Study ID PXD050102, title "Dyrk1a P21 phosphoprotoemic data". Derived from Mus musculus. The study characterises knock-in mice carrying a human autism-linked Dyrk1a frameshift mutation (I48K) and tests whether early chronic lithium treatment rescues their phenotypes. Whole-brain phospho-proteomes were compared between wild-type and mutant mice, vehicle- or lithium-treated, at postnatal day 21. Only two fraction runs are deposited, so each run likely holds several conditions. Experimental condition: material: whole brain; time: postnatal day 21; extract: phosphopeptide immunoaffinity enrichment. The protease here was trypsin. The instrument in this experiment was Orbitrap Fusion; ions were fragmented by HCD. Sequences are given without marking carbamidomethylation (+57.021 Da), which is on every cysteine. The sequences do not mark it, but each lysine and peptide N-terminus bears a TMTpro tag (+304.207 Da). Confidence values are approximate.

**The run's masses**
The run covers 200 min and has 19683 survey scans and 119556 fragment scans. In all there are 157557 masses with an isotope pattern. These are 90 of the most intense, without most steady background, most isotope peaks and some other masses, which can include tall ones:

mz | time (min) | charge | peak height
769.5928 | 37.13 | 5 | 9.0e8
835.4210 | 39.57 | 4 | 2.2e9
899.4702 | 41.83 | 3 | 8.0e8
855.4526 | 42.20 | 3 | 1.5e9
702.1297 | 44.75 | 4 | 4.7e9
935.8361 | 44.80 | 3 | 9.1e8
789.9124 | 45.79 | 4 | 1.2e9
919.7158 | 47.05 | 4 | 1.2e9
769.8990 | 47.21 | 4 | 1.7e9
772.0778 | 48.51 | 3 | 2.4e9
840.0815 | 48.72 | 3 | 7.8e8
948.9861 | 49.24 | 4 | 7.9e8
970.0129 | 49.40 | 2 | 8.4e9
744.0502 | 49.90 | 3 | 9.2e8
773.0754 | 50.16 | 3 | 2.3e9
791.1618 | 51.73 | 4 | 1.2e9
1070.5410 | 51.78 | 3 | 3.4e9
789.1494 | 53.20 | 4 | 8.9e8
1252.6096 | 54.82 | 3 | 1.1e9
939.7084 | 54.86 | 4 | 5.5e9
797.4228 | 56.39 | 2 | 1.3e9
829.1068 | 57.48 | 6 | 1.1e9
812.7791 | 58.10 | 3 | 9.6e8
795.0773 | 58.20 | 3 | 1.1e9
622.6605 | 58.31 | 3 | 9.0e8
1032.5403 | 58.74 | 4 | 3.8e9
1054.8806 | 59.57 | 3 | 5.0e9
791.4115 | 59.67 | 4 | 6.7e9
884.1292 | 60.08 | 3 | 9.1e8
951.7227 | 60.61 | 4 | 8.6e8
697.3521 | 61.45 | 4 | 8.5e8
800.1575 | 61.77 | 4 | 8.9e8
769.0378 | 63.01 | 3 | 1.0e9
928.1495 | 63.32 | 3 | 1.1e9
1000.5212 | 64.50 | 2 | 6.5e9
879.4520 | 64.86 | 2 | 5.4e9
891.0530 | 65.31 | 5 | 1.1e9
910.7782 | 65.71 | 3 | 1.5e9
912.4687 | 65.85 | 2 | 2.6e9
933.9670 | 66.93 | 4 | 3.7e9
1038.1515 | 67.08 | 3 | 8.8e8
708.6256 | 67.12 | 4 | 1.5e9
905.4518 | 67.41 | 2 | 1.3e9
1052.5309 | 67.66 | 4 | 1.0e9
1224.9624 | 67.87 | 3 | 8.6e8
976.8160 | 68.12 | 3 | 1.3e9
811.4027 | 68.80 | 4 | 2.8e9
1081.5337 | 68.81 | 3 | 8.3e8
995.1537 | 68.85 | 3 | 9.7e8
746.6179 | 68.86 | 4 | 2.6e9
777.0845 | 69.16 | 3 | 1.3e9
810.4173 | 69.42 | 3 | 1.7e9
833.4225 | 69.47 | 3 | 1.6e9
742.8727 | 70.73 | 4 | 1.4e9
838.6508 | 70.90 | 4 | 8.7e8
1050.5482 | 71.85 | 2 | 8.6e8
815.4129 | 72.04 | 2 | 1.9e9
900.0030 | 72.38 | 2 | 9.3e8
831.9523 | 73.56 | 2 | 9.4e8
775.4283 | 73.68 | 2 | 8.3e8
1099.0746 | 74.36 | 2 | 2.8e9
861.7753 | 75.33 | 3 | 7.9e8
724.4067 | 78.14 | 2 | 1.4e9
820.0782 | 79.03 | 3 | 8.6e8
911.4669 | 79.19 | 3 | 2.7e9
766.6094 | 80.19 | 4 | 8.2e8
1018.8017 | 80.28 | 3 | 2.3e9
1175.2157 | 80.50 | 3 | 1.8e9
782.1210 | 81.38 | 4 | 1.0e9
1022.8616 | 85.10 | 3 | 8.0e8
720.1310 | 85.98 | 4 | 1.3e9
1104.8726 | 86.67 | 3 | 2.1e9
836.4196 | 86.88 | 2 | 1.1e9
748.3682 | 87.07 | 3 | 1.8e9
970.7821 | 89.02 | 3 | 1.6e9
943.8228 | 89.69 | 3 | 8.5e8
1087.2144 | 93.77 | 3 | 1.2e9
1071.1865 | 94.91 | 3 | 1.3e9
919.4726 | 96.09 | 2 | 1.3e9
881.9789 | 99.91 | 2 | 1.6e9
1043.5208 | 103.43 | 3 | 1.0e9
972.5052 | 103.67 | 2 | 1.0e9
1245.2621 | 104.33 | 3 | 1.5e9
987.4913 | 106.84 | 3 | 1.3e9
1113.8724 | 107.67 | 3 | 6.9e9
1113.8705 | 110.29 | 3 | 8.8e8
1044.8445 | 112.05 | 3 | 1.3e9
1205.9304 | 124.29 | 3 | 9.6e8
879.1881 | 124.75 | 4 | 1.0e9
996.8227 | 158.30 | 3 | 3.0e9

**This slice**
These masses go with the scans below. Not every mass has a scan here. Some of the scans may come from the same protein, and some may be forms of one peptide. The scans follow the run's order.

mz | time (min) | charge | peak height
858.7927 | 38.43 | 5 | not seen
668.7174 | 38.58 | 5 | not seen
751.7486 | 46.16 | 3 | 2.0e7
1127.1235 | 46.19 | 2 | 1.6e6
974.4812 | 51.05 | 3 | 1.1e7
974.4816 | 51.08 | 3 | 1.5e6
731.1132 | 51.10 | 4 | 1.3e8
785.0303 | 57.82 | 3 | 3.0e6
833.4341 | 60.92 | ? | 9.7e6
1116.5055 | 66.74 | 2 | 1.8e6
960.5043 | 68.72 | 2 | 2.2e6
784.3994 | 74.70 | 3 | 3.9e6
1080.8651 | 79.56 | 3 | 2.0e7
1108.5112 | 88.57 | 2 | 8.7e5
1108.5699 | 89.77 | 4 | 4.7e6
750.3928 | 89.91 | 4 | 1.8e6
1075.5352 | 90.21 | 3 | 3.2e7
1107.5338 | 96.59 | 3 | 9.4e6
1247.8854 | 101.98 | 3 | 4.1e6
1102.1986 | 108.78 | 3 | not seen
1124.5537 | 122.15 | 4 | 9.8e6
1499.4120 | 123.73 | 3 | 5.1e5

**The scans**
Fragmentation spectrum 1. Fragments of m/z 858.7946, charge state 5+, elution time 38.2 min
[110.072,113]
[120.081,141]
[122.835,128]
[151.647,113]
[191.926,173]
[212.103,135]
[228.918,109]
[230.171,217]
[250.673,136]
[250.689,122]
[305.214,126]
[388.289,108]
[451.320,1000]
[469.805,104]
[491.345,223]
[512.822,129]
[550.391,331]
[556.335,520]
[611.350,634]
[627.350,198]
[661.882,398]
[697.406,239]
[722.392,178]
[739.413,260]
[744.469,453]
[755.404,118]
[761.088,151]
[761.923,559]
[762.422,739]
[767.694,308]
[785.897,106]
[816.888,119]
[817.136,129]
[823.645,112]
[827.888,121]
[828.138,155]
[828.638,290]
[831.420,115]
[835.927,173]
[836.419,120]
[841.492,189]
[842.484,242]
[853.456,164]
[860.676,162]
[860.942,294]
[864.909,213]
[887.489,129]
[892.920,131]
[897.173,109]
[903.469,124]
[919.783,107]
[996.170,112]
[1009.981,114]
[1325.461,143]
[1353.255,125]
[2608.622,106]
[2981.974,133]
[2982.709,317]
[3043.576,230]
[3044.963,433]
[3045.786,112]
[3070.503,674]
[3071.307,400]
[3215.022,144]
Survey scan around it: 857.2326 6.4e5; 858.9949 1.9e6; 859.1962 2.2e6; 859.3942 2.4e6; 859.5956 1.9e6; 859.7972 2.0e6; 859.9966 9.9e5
Rank 1: not identified

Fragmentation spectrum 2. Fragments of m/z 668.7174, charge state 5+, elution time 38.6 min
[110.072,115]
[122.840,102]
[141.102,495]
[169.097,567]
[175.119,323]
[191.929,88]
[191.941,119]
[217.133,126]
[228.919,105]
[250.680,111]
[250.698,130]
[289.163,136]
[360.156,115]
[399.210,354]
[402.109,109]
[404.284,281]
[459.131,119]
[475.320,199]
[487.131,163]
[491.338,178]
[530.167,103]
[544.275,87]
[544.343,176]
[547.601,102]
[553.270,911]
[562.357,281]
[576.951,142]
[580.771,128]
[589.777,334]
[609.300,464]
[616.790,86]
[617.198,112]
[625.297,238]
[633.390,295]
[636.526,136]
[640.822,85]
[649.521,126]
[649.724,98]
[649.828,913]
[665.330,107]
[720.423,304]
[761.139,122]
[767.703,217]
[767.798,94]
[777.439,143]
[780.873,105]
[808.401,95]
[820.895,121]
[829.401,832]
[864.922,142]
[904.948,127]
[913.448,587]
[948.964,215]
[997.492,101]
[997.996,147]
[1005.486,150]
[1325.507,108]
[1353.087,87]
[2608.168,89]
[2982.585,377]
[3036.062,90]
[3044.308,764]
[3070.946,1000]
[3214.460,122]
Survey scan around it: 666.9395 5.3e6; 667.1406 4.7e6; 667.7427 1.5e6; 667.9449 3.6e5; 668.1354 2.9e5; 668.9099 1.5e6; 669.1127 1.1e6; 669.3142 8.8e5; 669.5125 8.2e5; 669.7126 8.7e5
Rank 1: VASASGGS[Phospho]CDAPAPAPFNHRPGSHLDSHR (90%)
From: a variant or close relative of Drebrin (Dbn1, Q9QXS6)
Ion assignments:
175.119 y1+
399.210 y3+
1005.486 y9+
649.828 y11++
404.284 b1+
475.320 b2+
562.357 b3+
633.390 b4+
720.423 b5+
777.439 b6+
640.822 y11-H2O++
544.343 b3-H2O+
110.072 H immonium

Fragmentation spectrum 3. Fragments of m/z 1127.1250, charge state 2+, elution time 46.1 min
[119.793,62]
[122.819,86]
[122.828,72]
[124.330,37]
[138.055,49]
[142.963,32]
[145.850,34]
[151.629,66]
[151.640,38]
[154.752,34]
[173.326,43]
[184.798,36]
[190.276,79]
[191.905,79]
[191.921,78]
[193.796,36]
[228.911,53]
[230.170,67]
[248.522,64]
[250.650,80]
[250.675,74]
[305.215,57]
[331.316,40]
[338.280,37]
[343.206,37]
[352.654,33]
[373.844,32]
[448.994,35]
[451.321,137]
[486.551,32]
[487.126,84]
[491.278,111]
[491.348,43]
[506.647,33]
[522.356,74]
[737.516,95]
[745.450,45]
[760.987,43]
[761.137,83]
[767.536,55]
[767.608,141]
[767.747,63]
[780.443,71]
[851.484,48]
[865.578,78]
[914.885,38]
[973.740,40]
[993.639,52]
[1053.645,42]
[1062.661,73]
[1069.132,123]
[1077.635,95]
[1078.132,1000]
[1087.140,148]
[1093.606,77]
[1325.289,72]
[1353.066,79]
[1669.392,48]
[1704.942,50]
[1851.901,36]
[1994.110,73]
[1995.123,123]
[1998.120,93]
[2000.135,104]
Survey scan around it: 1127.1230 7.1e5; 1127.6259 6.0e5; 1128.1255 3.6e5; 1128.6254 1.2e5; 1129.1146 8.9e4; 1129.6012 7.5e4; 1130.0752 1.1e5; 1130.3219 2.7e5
Rank 1: KQQS[Phospho]LEAEEAK (99%)
From: Drebrin (Dbn1, Q9QXS6)
Ion assignments:
451.321 y1+
522.356 y2+
780.443 y4+
851.484 y5+
1093.606 y7+
737.516 b1+
865.578 b2+
993.639 b3+
1062.661 b4-H3PO4+
1704.942 b10-H3PO4+
1078.132 p-H3PO4++
305.215 whole tag

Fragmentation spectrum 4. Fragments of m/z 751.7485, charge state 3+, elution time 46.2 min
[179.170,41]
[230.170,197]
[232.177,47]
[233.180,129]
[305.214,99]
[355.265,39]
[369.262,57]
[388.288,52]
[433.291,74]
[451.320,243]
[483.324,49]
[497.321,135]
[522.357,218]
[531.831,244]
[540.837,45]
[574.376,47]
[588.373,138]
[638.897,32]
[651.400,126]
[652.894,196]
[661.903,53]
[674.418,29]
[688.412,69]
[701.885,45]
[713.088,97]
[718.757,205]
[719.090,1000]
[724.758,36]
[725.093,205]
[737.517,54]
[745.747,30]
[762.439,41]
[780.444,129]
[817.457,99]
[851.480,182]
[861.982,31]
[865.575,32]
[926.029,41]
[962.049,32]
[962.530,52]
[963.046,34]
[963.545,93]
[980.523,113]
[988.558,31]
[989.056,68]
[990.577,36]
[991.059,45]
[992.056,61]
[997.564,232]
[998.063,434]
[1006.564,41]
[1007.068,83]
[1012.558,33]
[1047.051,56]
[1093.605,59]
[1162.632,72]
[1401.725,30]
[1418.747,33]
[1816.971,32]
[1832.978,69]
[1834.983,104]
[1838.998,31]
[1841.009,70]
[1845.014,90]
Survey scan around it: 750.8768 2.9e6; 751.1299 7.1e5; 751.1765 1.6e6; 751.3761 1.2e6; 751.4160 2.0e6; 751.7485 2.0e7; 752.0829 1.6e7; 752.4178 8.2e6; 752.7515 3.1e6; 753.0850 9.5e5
Same neutral mass as scan 3, in a different charge state and at about the same time. The peaks in common include that scan's b1+, b2+, y1+, y2+, y4+, y5+ and y7+.
Rank 1: KQQS[Phospho]LEAEEAK (99%)
From: Drebrin (Dbn1, Q9QXS6)
Ion assignments:
451.320 y1+
522.357 y2+
651.400 y3+
780.444 y4+
851.480 y5+
980.523 y6+
1093.605 y7+
737.517 b1+
369.262 b1++
865.575 b2+
433.291 b2++
497.321 b3++
701.885 b6++
762.439 y4-H2O+
1162.632 y8-H3PO4+
1418.747 y10-H3PO4+
531.831 b4-H3PO4++
588.373 b5-H3PO4++
652.894 b6-H3PO4++
688.412 b7-H3PO4++
817.457 b9-H3PO4++
719.090 p-H3PO4+++
745.747 p-H2O+++
305.214 whole tag

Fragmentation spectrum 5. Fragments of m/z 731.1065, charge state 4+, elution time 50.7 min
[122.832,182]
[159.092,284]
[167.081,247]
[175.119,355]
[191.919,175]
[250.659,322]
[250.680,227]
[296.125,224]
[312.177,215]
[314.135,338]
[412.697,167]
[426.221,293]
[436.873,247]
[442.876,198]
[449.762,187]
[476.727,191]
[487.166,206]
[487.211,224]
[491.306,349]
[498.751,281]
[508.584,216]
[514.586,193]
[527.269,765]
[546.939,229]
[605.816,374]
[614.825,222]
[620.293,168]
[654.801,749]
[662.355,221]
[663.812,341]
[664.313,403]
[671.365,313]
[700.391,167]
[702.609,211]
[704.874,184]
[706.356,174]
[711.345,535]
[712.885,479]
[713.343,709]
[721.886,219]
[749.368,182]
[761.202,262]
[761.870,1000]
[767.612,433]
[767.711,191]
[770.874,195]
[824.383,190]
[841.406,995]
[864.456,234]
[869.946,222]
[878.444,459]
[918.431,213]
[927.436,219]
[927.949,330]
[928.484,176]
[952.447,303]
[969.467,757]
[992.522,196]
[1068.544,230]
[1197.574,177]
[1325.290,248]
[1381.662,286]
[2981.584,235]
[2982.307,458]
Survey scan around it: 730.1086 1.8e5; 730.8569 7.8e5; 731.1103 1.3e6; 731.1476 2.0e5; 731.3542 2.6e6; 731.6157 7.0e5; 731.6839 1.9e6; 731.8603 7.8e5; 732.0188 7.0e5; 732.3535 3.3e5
Rank 1: RRPS[Phospho]DENSITPSEVQQWTNHR (99%)
From: Liprin-beta-1 (Ppfibp1, Q8C8U0)
Ion assignments:
175.119 y1+
312.177 y2+
426.221 y3+
527.269 y4+
713.343 y5+
841.406 y6+
969.467 y7+
1197.574 y9+
1381.662 y11+
498.751 b5++
620.293 b7++
663.812 b8++
442.876 b8+++
770.874 b10++
927.436 b13++
824.383 y6-NH3+
412.697 y6-NH3++
952.447 y7-NH3+
476.727 y7-NH3++
449.762 b5-H3PO4++
614.825 b8-H3PO4++
654.801 b8-H2O++
671.365 b9-H3PO4++
711.345 b9-H2O++
721.886 b10-H3PO4++
761.870 b10-H2O++
878.444 b13-H3PO4++
918.431 b13-H2O++
296.125 internal PSE-H2O
314.135 internal PSE
159.092 W immonium
664.313 b8++ iso1

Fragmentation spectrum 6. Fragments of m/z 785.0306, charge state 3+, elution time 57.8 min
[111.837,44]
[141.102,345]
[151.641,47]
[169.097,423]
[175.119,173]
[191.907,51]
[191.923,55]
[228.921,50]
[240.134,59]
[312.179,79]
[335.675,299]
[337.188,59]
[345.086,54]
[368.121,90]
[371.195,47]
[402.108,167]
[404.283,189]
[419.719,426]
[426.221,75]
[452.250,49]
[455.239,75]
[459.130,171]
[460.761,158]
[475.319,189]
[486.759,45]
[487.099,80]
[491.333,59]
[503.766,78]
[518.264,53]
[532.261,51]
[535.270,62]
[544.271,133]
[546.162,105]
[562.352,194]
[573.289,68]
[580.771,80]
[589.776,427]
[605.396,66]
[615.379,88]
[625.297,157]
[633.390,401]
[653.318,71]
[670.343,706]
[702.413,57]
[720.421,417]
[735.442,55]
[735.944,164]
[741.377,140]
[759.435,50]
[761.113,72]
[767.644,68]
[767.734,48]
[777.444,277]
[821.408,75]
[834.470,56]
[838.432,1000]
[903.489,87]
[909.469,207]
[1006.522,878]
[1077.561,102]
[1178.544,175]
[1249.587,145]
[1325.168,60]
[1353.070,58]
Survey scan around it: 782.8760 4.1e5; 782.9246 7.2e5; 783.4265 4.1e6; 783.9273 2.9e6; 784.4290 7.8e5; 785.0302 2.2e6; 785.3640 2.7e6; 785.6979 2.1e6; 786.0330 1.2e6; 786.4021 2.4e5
Relative to scan 2, this peptide measures about 986.48 Da lighter. The peaks in common include scan 2's b1+, b2+, b3+, b4+, b5+, b6+ and y1+.
Rank 1: VASASGGS[Phospho]CDAPAPAPFNHR (99%)
From: Drebrin (Dbn1, Q9QXS6)
Ion assignments:
175.119 y1+
312.179 y2+
426.221 y3+
573.289 y4+
670.343 y5+
335.675 y5++
741.377 y6+
371.195 y6++
838.432 y7+
419.719 y7++
909.469 y8+
455.239 y8++
1006.522 y9+
503.766 y9++
1077.561 y10+
404.283 b1+
475.319 b2+
562.352 b3+
633.390 b4+
720.421 b5+
777.444 b6+
834.470 b7+
653.318 y5-NH3+
821.408 y7-NH3+
615.379 b4-H2O+
702.413 b5-H2O+
759.435 b6-H2O+
903.489 b8-H3PO4+
1178.544 b10-H3PO4+
1249.587 b11-H3PO4+
605.396 a4+
141.102 internal AP-CO
169.097 internal AP
240.134 internal APA
337.188 internal APAP

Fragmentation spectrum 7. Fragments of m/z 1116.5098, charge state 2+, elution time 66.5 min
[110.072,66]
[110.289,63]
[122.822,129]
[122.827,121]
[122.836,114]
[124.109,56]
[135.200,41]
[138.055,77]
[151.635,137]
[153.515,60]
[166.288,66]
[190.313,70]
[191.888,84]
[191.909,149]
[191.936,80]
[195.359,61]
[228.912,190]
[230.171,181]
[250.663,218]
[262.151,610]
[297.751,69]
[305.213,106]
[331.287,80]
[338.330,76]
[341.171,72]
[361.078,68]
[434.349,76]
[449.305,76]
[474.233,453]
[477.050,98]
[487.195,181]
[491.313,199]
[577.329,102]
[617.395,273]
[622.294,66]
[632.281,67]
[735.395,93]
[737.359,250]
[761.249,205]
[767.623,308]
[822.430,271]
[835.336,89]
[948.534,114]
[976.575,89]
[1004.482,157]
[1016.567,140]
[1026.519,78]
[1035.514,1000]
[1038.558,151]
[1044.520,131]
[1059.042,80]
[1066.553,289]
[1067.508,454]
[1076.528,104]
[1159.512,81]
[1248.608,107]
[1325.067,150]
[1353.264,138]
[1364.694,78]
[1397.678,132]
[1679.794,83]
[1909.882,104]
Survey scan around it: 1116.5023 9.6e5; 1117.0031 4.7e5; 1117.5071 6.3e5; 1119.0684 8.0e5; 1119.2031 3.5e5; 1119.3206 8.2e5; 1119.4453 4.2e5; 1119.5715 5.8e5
Rank 1: GSQGTSPFPM[Oxidation]SPPS[Phospho]PDSR (90%)
From: Liprin-beta-1 (Ppfibp1, Q8C8U0)
Ion assignments:
262.151 y2+
474.233 y4+
835.336 y7+
577.329 b3+
735.395 b5+
822.430 b6+
1066.553 b8+
1397.678 b11+
737.359 y7-H3PO4+
1038.558 a8+
1067.508 p-H3PO4++
305.213 whole tag

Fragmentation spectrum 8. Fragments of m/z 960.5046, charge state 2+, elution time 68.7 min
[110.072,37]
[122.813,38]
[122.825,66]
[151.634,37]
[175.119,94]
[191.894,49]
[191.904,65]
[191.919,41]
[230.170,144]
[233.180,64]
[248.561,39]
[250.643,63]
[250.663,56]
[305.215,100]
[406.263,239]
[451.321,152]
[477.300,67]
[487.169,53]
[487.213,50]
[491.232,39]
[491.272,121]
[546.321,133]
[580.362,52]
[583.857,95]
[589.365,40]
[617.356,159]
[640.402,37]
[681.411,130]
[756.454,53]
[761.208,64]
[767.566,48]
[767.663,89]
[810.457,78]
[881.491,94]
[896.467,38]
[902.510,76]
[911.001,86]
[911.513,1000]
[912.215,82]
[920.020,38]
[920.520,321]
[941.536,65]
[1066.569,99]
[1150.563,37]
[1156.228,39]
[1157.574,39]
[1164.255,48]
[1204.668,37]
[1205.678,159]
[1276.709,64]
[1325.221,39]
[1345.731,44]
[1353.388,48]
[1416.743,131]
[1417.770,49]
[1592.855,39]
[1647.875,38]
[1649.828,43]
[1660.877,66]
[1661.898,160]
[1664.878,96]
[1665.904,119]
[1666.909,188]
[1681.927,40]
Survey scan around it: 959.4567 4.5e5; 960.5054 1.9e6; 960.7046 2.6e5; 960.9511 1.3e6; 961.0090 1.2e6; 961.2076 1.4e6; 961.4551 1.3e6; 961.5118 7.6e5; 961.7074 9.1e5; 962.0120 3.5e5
Rank 1: TAS[Phospho]APNLAETEK (99%)
From: Liprin-beta-1 (Ppfibp1, Q8C8U0)
Ion assignments:
451.321 y1+
580.362 y2+
681.411 y3+
810.457 y4+
881.491 y5+
1205.678 y8+
1276.709 y9+
406.263 b1+
477.300 b2+
1345.731 y10-H3PO4+
546.321 b3-H3PO4+
617.356 b4-H3PO4+
941.536 b7-H3PO4+
911.513 p-H3PO4++
305.215 whole tag

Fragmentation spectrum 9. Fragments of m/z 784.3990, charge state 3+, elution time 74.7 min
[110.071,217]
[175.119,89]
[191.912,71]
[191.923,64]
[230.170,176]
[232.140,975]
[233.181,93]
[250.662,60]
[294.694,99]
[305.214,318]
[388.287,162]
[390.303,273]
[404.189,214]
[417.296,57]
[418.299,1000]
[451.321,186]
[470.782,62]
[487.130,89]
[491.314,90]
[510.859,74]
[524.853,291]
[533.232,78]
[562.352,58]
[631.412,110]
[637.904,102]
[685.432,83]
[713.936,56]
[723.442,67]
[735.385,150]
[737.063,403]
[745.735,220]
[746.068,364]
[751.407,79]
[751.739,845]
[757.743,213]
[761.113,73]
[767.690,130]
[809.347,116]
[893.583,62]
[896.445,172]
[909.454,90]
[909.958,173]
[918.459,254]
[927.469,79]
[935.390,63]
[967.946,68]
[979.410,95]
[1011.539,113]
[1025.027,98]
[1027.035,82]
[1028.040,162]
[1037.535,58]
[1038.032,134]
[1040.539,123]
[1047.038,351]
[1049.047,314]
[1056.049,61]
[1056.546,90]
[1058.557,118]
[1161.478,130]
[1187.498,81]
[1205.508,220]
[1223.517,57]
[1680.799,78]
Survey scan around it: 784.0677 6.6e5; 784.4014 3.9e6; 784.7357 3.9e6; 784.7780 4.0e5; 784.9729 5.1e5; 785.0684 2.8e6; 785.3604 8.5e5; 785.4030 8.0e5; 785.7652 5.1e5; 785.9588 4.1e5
Rank 1: LPTKPETS[Phospho]FEEGDGR (75%) or LPTKPET[Phospho]SFEEGDGR (25%)
Too few site-determining ions to place the modification firmly.
From: Liprin-beta-1 (Ppfibp1, Q8C8U0)
Ion assignments (top candidate):
175.119 y1+
232.140 y2+
404.189 y4+
533.232 y5+
809.347 y7+
418.299 b1+
524.853 b4++
637.904 b6++
979.410 y9-H3PO4+
1205.508 y11-H3PO4+
918.459 y14-H3PO4++
1011.539 b13-H3PO4++
390.303 a1+
751.739 p-H3PO4+++
631.412 internal PTK
305.214 whole tag

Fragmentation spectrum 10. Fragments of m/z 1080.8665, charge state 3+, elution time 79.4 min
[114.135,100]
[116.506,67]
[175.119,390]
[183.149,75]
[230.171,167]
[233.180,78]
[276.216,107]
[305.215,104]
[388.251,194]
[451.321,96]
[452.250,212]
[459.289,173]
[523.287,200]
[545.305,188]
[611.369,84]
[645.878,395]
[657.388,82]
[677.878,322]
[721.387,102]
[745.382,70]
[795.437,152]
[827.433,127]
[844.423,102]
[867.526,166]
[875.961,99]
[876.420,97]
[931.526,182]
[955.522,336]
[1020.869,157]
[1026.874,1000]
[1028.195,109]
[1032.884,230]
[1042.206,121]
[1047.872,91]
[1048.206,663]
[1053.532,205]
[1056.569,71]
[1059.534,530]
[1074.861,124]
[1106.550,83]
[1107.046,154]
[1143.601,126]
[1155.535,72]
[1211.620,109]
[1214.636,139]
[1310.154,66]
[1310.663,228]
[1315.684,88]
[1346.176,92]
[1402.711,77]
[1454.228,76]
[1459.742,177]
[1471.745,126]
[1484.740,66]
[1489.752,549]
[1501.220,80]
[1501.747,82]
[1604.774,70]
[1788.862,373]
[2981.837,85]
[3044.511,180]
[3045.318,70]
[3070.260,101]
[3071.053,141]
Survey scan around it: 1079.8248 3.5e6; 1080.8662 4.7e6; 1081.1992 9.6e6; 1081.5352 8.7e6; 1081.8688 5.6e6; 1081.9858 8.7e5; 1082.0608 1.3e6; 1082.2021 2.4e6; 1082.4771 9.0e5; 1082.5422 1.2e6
Rank 1: M[Oxidation]APTPIPTRS[Phospho]PSDSSTASTPIAEQIER (95%)
From: Drebrin (Dbn1, Q9QXS6)
Ion assignments:
175.119 y1+
545.305 y4+
745.382 y6+
955.522 y8+
1056.569 y9+
1143.601 y10+
1214.636 y11+
1315.684 y12+
1402.711 y13+
1489.752 y14+
1604.774 y15+
1788.862 y17+
1155.535 y21++
452.250 b1+
523.287 b2+
721.387 b4+
931.526 b6+
876.420 b13++
1471.745 y14-H2O+
1106.550 y21-H3PO4++
1211.620 y23-H3PO4++
1310.663 y25-H3PO4++
1346.176 y26-H3PO4++
459.289 b2-CH4SO+
657.388 b4-CH4SO+
867.526 b6-CH4SO+
677.878 b10-H3PO4++
827.433 b13-H3PO4++
1484.740 b26-H3PO4++
1048.206 p-H3PO4+++
1059.534 p-CH4SO+++
1074.861 p-H2O+++
305.215 whole tag
1107.046 y21-H3PO4++ iso1

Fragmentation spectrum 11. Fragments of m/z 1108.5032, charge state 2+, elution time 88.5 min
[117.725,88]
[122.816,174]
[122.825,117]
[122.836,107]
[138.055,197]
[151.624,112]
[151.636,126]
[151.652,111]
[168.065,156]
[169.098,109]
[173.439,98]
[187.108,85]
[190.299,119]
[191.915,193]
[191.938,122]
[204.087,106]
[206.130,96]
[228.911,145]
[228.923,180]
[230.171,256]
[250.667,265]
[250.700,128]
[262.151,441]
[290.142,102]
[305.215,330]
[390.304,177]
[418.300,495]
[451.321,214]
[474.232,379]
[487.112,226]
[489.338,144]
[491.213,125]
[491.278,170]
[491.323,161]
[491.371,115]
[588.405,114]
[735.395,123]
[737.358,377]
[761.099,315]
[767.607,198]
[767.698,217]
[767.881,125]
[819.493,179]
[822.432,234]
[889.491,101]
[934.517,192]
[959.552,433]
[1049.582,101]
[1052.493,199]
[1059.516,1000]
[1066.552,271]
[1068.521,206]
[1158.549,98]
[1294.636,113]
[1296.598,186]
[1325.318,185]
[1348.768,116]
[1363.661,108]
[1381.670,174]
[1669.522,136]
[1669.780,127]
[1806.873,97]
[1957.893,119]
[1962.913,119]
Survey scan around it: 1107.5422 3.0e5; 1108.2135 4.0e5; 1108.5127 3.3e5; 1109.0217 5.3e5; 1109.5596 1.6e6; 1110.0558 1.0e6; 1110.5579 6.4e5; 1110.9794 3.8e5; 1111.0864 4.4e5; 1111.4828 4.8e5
Against scan 7, this peptide measures about 16.01 Da lighter. The peaks in common include that scan's b5+, b6+, b8+, y2+ and y4+. Moved by the same mass: that scan's b11+ to 1381.670.
Rank 1: GSQGTSPFPMSPPS[Phospho]PDSR (90%)
From: Liprin-beta-1 (Ppfibp1, Q8C8U0)
Ion assignments:
262.151 y2+
474.232 y4+
735.395 b5+
822.432 b6+
1066.552 b8+
1294.636 b10+
1381.670 b11+
737.358 y7-H3PO4+
1052.493 y10-H3PO4+
1296.598 y12-H3PO4+
1669.780 y16-H3PO4+
1363.661 b11-H2O+
1059.516 p-H3PO4++
305.215 whole tag

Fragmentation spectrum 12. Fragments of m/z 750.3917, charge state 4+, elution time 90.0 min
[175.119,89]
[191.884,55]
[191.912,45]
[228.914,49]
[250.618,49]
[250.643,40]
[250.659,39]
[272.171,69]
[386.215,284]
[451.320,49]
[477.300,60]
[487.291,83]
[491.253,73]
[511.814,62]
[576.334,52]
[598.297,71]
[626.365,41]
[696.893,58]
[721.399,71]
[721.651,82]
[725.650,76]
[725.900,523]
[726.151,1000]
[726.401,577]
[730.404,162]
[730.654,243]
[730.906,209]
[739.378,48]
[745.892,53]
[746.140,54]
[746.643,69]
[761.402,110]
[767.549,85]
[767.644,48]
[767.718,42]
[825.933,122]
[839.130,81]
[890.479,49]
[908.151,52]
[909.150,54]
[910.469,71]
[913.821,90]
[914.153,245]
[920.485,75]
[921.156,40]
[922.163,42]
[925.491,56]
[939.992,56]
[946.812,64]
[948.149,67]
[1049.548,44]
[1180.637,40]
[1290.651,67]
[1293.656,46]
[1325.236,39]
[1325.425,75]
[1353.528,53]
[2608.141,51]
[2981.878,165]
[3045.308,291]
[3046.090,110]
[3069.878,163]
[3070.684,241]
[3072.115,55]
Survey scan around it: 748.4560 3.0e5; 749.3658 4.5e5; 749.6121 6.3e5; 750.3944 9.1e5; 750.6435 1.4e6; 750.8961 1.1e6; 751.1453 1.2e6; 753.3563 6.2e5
Rank 1: KSES[Phospho]EVEEAAAIIAQRPDNPR (90%) or KS[Phospho]ESEVEEAAAIIAQRPDNPR (5%)
Too few site-determining ions to place the modification firmly.
From: Drebrin (Dbn1, Q9QXS6)
Ion assignments (top candidate):
175.119 y1+
272.171 y2+
386.215 y3+
598.297 y5+
696.893 y13++
761.402 y14++
825.933 y15++
939.992 y17++
477.300 b3++
739.378 b7++
910.469 b11++
1049.548 y9-NH3+
511.814 b4-H3PO4++
576.334 b5-H3PO4++
725.900 p-H3PO4++++
745.892 p-H2O++++
746.140 p-NH3++++
726.151 p-H3PO4++++ iso1
726.401 p-H3PO4++++ iso2

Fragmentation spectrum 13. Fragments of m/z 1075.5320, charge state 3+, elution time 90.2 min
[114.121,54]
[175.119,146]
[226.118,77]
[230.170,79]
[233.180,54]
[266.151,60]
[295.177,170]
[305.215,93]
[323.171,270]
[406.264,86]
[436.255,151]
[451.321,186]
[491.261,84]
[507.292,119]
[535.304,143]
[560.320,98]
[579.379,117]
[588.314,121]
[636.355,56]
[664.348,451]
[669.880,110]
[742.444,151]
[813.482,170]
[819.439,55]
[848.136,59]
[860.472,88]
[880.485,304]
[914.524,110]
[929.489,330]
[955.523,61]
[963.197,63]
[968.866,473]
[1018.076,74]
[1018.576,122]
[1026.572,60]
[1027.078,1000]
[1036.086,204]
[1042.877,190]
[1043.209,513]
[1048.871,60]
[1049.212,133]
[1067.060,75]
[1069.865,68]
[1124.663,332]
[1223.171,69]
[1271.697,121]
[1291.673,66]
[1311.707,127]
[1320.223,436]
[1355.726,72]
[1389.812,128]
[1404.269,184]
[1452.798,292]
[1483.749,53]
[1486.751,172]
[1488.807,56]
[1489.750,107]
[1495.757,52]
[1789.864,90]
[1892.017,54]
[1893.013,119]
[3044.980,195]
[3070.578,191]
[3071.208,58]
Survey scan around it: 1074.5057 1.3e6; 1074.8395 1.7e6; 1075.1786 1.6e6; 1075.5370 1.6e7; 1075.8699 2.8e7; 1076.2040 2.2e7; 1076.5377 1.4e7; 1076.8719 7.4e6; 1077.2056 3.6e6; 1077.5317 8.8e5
Compared with scan 10, the neutral mass is about 16.00 Da lighter. The peaks in common include that scan's y1+, y8+ and y14+. Moved by the same mass: that scan's b1+ to 436.255, b2+ to 507.292.
Rank 1: MAPT[Phospho]PIPTRSPSDSSTASTPIAEQIER (55%) or MAPTPIPTRS[Phospho]PSDSSTASTPIAEQIER (25%)
Too few site-determining ions to place the modification firmly.
From: Drebrin (Dbn1, Q9QXS6)
Ion assignments (top candidate):
175.119 y1+
955.523 y8+
1489.750 y14+
436.255 b1+
507.292 b2+
669.880 b10-H3PO4++
819.439 b13-H3PO4++
1042.877 p-H3PO4+++
1069.865 p-NH3+++
305.215 whole tag
1043.209 p-H3PO4+++ iso1

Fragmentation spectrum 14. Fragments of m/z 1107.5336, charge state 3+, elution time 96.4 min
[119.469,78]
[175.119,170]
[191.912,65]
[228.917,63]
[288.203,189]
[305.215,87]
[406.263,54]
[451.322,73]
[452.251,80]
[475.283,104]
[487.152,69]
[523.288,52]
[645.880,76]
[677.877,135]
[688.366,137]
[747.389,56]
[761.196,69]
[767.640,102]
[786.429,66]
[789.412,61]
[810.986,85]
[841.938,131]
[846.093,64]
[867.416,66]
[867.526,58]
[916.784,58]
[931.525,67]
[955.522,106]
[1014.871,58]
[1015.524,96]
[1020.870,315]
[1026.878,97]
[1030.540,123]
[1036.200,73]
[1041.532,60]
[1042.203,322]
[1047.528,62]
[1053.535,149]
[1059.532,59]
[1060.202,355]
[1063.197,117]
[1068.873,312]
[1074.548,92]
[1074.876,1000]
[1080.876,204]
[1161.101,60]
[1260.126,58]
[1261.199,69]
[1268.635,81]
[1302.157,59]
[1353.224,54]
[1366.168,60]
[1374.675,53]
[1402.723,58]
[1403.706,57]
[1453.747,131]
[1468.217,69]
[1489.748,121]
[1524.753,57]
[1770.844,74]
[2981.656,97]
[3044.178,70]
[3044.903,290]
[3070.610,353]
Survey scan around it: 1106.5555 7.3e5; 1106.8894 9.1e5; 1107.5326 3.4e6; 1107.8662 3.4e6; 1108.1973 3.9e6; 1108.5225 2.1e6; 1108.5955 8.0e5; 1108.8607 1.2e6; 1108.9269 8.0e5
Relative to scan 10, this peptide measures about 80.00 Da heavier. Shared peaks include scan 10's b1+, b2+, b6+, y1+, y8+, y13+ and y14+.
Rank 1: M[Oxidation]APTPIPTRS[Phospho]PS[Phospho]DSSTASTPIAEQIER (80%) or M[Oxidation]APTPIPT[Phospho]RSPS[Phospho]DSSTASTPIAEQIER (5%)
Too few site-determining ions to place the modification firmly.
From: Drebrin (Dbn1, Q9QXS6)
Ion assignments (top candidate):
175.119 y1+
955.522 y8+
1402.723 y13+
1489.748 y14+
452.251 b1+
523.288 b2+
931.525 b6+
1770.844 y17-H3PO4+
867.526 b6-CH4SO+
677.877 b10-H3PO4++
867.416 b13-H3PO4++
305.215 whole tag

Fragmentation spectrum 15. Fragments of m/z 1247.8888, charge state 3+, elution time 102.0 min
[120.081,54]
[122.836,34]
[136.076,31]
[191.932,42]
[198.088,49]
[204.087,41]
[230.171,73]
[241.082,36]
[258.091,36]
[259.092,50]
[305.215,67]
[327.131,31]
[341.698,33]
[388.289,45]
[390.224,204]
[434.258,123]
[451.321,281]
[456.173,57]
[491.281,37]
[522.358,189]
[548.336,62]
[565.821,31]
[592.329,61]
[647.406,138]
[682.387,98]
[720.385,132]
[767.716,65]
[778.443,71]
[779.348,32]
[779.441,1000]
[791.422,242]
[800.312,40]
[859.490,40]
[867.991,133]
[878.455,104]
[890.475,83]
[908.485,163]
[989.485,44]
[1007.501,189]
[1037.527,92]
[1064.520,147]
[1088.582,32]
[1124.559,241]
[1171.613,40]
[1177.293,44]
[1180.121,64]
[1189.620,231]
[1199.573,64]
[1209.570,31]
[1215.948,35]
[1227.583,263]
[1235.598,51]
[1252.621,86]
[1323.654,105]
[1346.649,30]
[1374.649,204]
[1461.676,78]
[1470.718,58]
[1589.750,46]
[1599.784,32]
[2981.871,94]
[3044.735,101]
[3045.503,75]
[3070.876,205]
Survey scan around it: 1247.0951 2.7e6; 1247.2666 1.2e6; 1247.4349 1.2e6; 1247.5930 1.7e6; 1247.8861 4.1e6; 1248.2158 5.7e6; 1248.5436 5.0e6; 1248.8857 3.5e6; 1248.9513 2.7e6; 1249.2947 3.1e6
Rank 1: EGTQASEGYFSQS[Phospho]QEEEFAQSEEPCAK (98%)
From: Drebrin (Dbn1, Q9QXS6)
Ion assignments:
451.321 y1+
522.358 y2+
682.387 y3+
341.698 y3++
779.441 y4+
390.224 y4++
908.485 y5+
1037.527 y6+
1124.559 y7+
1252.621 y8+
1323.654 y9+
1470.718 y10+
434.258 b1+
491.281 b2+
592.329 b3+
720.385 b4+
791.422 b5+
878.455 b6+
1007.501 b7+
1064.520 b8+
1227.583 b9+
1374.649 b10+
1461.676 b11+
1589.750 b12+
890.475 y5-H2O+
1235.598 y8-NH3+
989.485 b7-H2O+
1209.570 b9-H2O+
1346.649 a10+
241.082 internal EE-H2O
258.091 internal PC
259.092 internal EE
120.081 F immonium
136.076 Y immonium
305.215 whole tag

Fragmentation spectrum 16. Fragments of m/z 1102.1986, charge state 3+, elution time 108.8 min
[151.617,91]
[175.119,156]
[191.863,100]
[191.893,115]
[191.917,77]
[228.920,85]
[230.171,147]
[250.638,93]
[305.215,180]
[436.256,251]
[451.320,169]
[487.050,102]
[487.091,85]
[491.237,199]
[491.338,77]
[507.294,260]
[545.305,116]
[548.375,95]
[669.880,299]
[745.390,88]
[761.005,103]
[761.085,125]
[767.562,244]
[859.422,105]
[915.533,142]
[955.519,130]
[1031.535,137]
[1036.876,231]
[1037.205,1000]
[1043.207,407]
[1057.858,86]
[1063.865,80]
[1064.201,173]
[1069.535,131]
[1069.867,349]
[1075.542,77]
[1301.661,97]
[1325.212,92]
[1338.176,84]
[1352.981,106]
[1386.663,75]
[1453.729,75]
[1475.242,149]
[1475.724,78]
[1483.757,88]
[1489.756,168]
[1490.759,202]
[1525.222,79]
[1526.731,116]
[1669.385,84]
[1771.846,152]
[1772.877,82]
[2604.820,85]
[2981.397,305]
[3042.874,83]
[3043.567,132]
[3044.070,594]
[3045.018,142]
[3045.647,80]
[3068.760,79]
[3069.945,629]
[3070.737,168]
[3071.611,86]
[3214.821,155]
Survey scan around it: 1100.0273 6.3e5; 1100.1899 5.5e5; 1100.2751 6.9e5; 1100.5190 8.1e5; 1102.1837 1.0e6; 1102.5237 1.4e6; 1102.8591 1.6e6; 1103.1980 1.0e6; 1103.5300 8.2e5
Compared with scan 10, the neutral mass is about 64.00 Da heavier. Recurring here: scan 10's y1+, y4+, y6+, y8+ and y14+.
Rank 1: MAPTPIPTRS[Phospho]PS[Phospho]DSSTASTPIAEQIER (75%) or MAPTPIPT[Phospho]RS[Phospho]PSDSSTASTPIAEQIER (5%) or MAPTPIPT[Phospho]RSPS[Phospho]DSSTASTPIAEQIER (5%)
Too few site-determining ions to place the modification firmly.
From: Drebrin (Dbn1, Q9QXS6)
Ion assignments (top candidate):
175.119 y1+
545.305 y4+
745.390 y6+
955.519 y8+
1489.756 y14+
436.256 b1+
507.294 b2+
915.533 b6+
669.880 b10-H3PO4++
859.422 b13-H3PO4++
1069.535 p-H3PO4+++
305.215 whole tag
1069.867 p-H3PO4+++ iso1
1490.759 y14+ iso1

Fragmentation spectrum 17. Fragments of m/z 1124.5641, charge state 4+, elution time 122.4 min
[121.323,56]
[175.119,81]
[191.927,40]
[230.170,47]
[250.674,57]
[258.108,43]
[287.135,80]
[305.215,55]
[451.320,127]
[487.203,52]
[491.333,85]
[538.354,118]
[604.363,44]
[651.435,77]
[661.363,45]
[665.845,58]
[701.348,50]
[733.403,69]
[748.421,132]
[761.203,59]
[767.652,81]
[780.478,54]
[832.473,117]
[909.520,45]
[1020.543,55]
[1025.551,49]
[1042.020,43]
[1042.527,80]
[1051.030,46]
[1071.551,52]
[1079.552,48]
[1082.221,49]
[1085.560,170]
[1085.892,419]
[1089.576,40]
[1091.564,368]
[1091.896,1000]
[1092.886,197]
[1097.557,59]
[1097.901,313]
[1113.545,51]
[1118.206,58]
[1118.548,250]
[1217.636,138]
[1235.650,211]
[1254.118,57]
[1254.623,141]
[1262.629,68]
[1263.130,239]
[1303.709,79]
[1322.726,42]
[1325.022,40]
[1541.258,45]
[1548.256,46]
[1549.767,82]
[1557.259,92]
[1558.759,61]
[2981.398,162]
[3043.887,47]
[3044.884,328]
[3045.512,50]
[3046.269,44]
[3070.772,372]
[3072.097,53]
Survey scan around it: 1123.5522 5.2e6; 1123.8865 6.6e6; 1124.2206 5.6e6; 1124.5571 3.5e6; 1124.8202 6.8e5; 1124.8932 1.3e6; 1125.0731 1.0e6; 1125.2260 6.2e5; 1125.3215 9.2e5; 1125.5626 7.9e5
Rank 1: ALDEVTSSQPPPPPPPPPPTQEAQETTPS[Phospho]LDEELSK (40%) or ALDEVTSSQPPPPPPPPPPTQEAQETT[Phospho]PSLDEELSK (35%) or ALDEVTSSQPPPPPPPPPPTQEAQET[Phospho]TPSLDEELSK (10%) or ALDEVTSSQPPPPPPPPPPT[Phospho]QEAQETTPSLDEELSK (5%)
Too few site-determining ions to place the modification firmly.
From: Drebrin (Dbn1, Q9QXS6)
Ion assignments (top candidate):
451.320 y1+
538.354 y2+
651.435 y3+
780.478 y4+
909.520 y5+
701.348 y9++
604.363 b3+
733.403 b4+
832.473 b5+
1235.650 b9+
1303.709 y9-H3PO4+
1089.576 b8-H2O+
1217.636 b9-H2O+
305.215 whole tag

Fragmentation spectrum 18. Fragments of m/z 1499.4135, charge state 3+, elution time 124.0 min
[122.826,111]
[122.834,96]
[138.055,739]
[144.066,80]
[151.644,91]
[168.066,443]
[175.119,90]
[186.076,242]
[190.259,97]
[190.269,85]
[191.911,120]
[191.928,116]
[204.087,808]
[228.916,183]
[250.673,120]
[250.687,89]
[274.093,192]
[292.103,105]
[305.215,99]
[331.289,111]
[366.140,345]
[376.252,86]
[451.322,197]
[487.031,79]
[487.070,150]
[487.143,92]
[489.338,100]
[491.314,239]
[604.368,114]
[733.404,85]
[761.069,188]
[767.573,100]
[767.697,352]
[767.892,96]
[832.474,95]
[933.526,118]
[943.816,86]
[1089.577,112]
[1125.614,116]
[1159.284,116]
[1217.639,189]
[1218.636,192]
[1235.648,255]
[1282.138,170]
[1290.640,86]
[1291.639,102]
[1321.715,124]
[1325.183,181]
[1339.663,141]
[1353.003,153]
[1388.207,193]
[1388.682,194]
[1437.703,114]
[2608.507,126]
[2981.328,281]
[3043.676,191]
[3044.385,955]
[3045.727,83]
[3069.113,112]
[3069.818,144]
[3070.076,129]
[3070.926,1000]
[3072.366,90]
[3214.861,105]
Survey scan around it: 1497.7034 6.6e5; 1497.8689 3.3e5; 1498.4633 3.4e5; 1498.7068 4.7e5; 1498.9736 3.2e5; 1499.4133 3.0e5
Rank 1: ALDEVTSSQPPPPPPPPPPTQEAQETT[Phospho]PSLDEELSK via the M+1 peak (55%) or ALDEVTSSQPPPPPPPPPPTQEAQET[Phospho]TPSLDEELSK via the M+1 peak (15%) or ALDEVTSSQPPPPPPPPPPT[Phospho]QEAQETTPSLDEELSK via the M+1 peak (5%) or ALDEVTSSQPPPPPPPPPPTQEAQETTPSLDEELS[Phospho]K via the M+1 peak (5%)
Too few site-determining ions to place the modification firmly.
From: Drebrin (Dbn1, Q9QXS6), if the peptide is right
Ion assignments (top candidate):
451.322 y1+
1321.715 y9+
1339.663 y21++
376.252 b1+
489.338 b2+
604.368 b3+
733.404 b4+
832.474 b5+
933.526 b6+
1235.648 b9+
1290.640 y21-H3PO4++
1089.577 b8-H2O+
1217.639 b9-H2O+
1218.636 b9-NH3+
305.215 whole tag

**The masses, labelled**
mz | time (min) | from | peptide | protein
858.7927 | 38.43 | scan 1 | unknown | -
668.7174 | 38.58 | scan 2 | VASASGGS[Phospho]CDAPAPAPFNHRPGSHLDSHR | a variant or close relative of Dbn1
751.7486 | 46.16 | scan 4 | KQQS[Phospho]LEAEEAK | Dbn1
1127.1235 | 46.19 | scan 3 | KQQS[Phospho]LEAEEAK | Dbn1
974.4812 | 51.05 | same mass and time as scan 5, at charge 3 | RRPS[Phospho]DENSITPSEVQQWTNHR | Ppfibp1
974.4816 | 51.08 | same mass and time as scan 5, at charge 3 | RRPS[Phospho]DENSITPSEVQQWTNHR | Ppfibp1
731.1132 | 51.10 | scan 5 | RRPS[Phospho]DENSITPSEVQQWTNHR | Ppfibp1
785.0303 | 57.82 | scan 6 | VASASGGS[Phospho]CDAPAPAPFNHR | Dbn1
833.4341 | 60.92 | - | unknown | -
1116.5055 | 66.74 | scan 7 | GSQGTSPFPM[Oxidation]SPPS[Phospho]PDSR | Ppfibp1
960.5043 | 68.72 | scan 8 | TAS[Phospho]APNLAETEK | Ppfibp1
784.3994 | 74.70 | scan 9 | LPTKPETS[Phospho]FEEGDGR (site uncertain) | Ppfibp1
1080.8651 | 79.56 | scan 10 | M[Oxidation]APTPIPTRS[Phospho]PSDSSTASTPIAEQIER | Dbn1
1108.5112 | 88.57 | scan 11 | GSQGTSPFPMSPPS[Phospho]PDSR | Ppfibp1
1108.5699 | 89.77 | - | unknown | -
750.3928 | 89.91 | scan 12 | KSES[Phospho]EVEEAAAIIAQRPDNPR (site uncertain) | Dbn1
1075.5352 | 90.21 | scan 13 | MAPT[Phospho]PIPTRSPSDSSTASTPIAEQIER (site uncertain) | Dbn1
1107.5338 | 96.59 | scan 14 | M[Oxidation]APTPIPTRS[Phospho]PS[Phospho]DSSTASTPIAEQIER (site uncertain) | Dbn1
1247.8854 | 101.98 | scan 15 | EGTQASEGYFSQS[Phospho]QEEEFAQSEEPCAK | Dbn1
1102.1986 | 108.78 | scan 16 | MAPTPIPTRS[Phospho]PS[Phospho]DSSTASTPIAEQIER (site uncertain) | Dbn1
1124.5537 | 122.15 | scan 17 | ALDEVTSSQPPPPPPPPPPTQEAQETTPS[Phospho]LDEELSK (site uncertain) | Dbn1
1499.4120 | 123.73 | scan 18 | ALDEVTSSQPPPPPPPPPPTQEAQETT[Phospho]PSLDEELSK via the M+1 peak (uncertain) | Dbn1, if the peptide is right

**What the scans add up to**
- Scans 2, 3, 4, 6, 10, 12, 13, 14, 15, 16 and 17: 7 peptides of Drebrin (Dbn1, Q9QXS6) or of its close relatives. Scan 18 may belong here too.
- Scans 5, 7, 8, 9 and 11: 4 peptides of Liprin-beta-1 (Ppfibp1, Q8C8U0). These scans cover residues 396-410, 498-509, 525-542 and 750-770 of its 969 residues.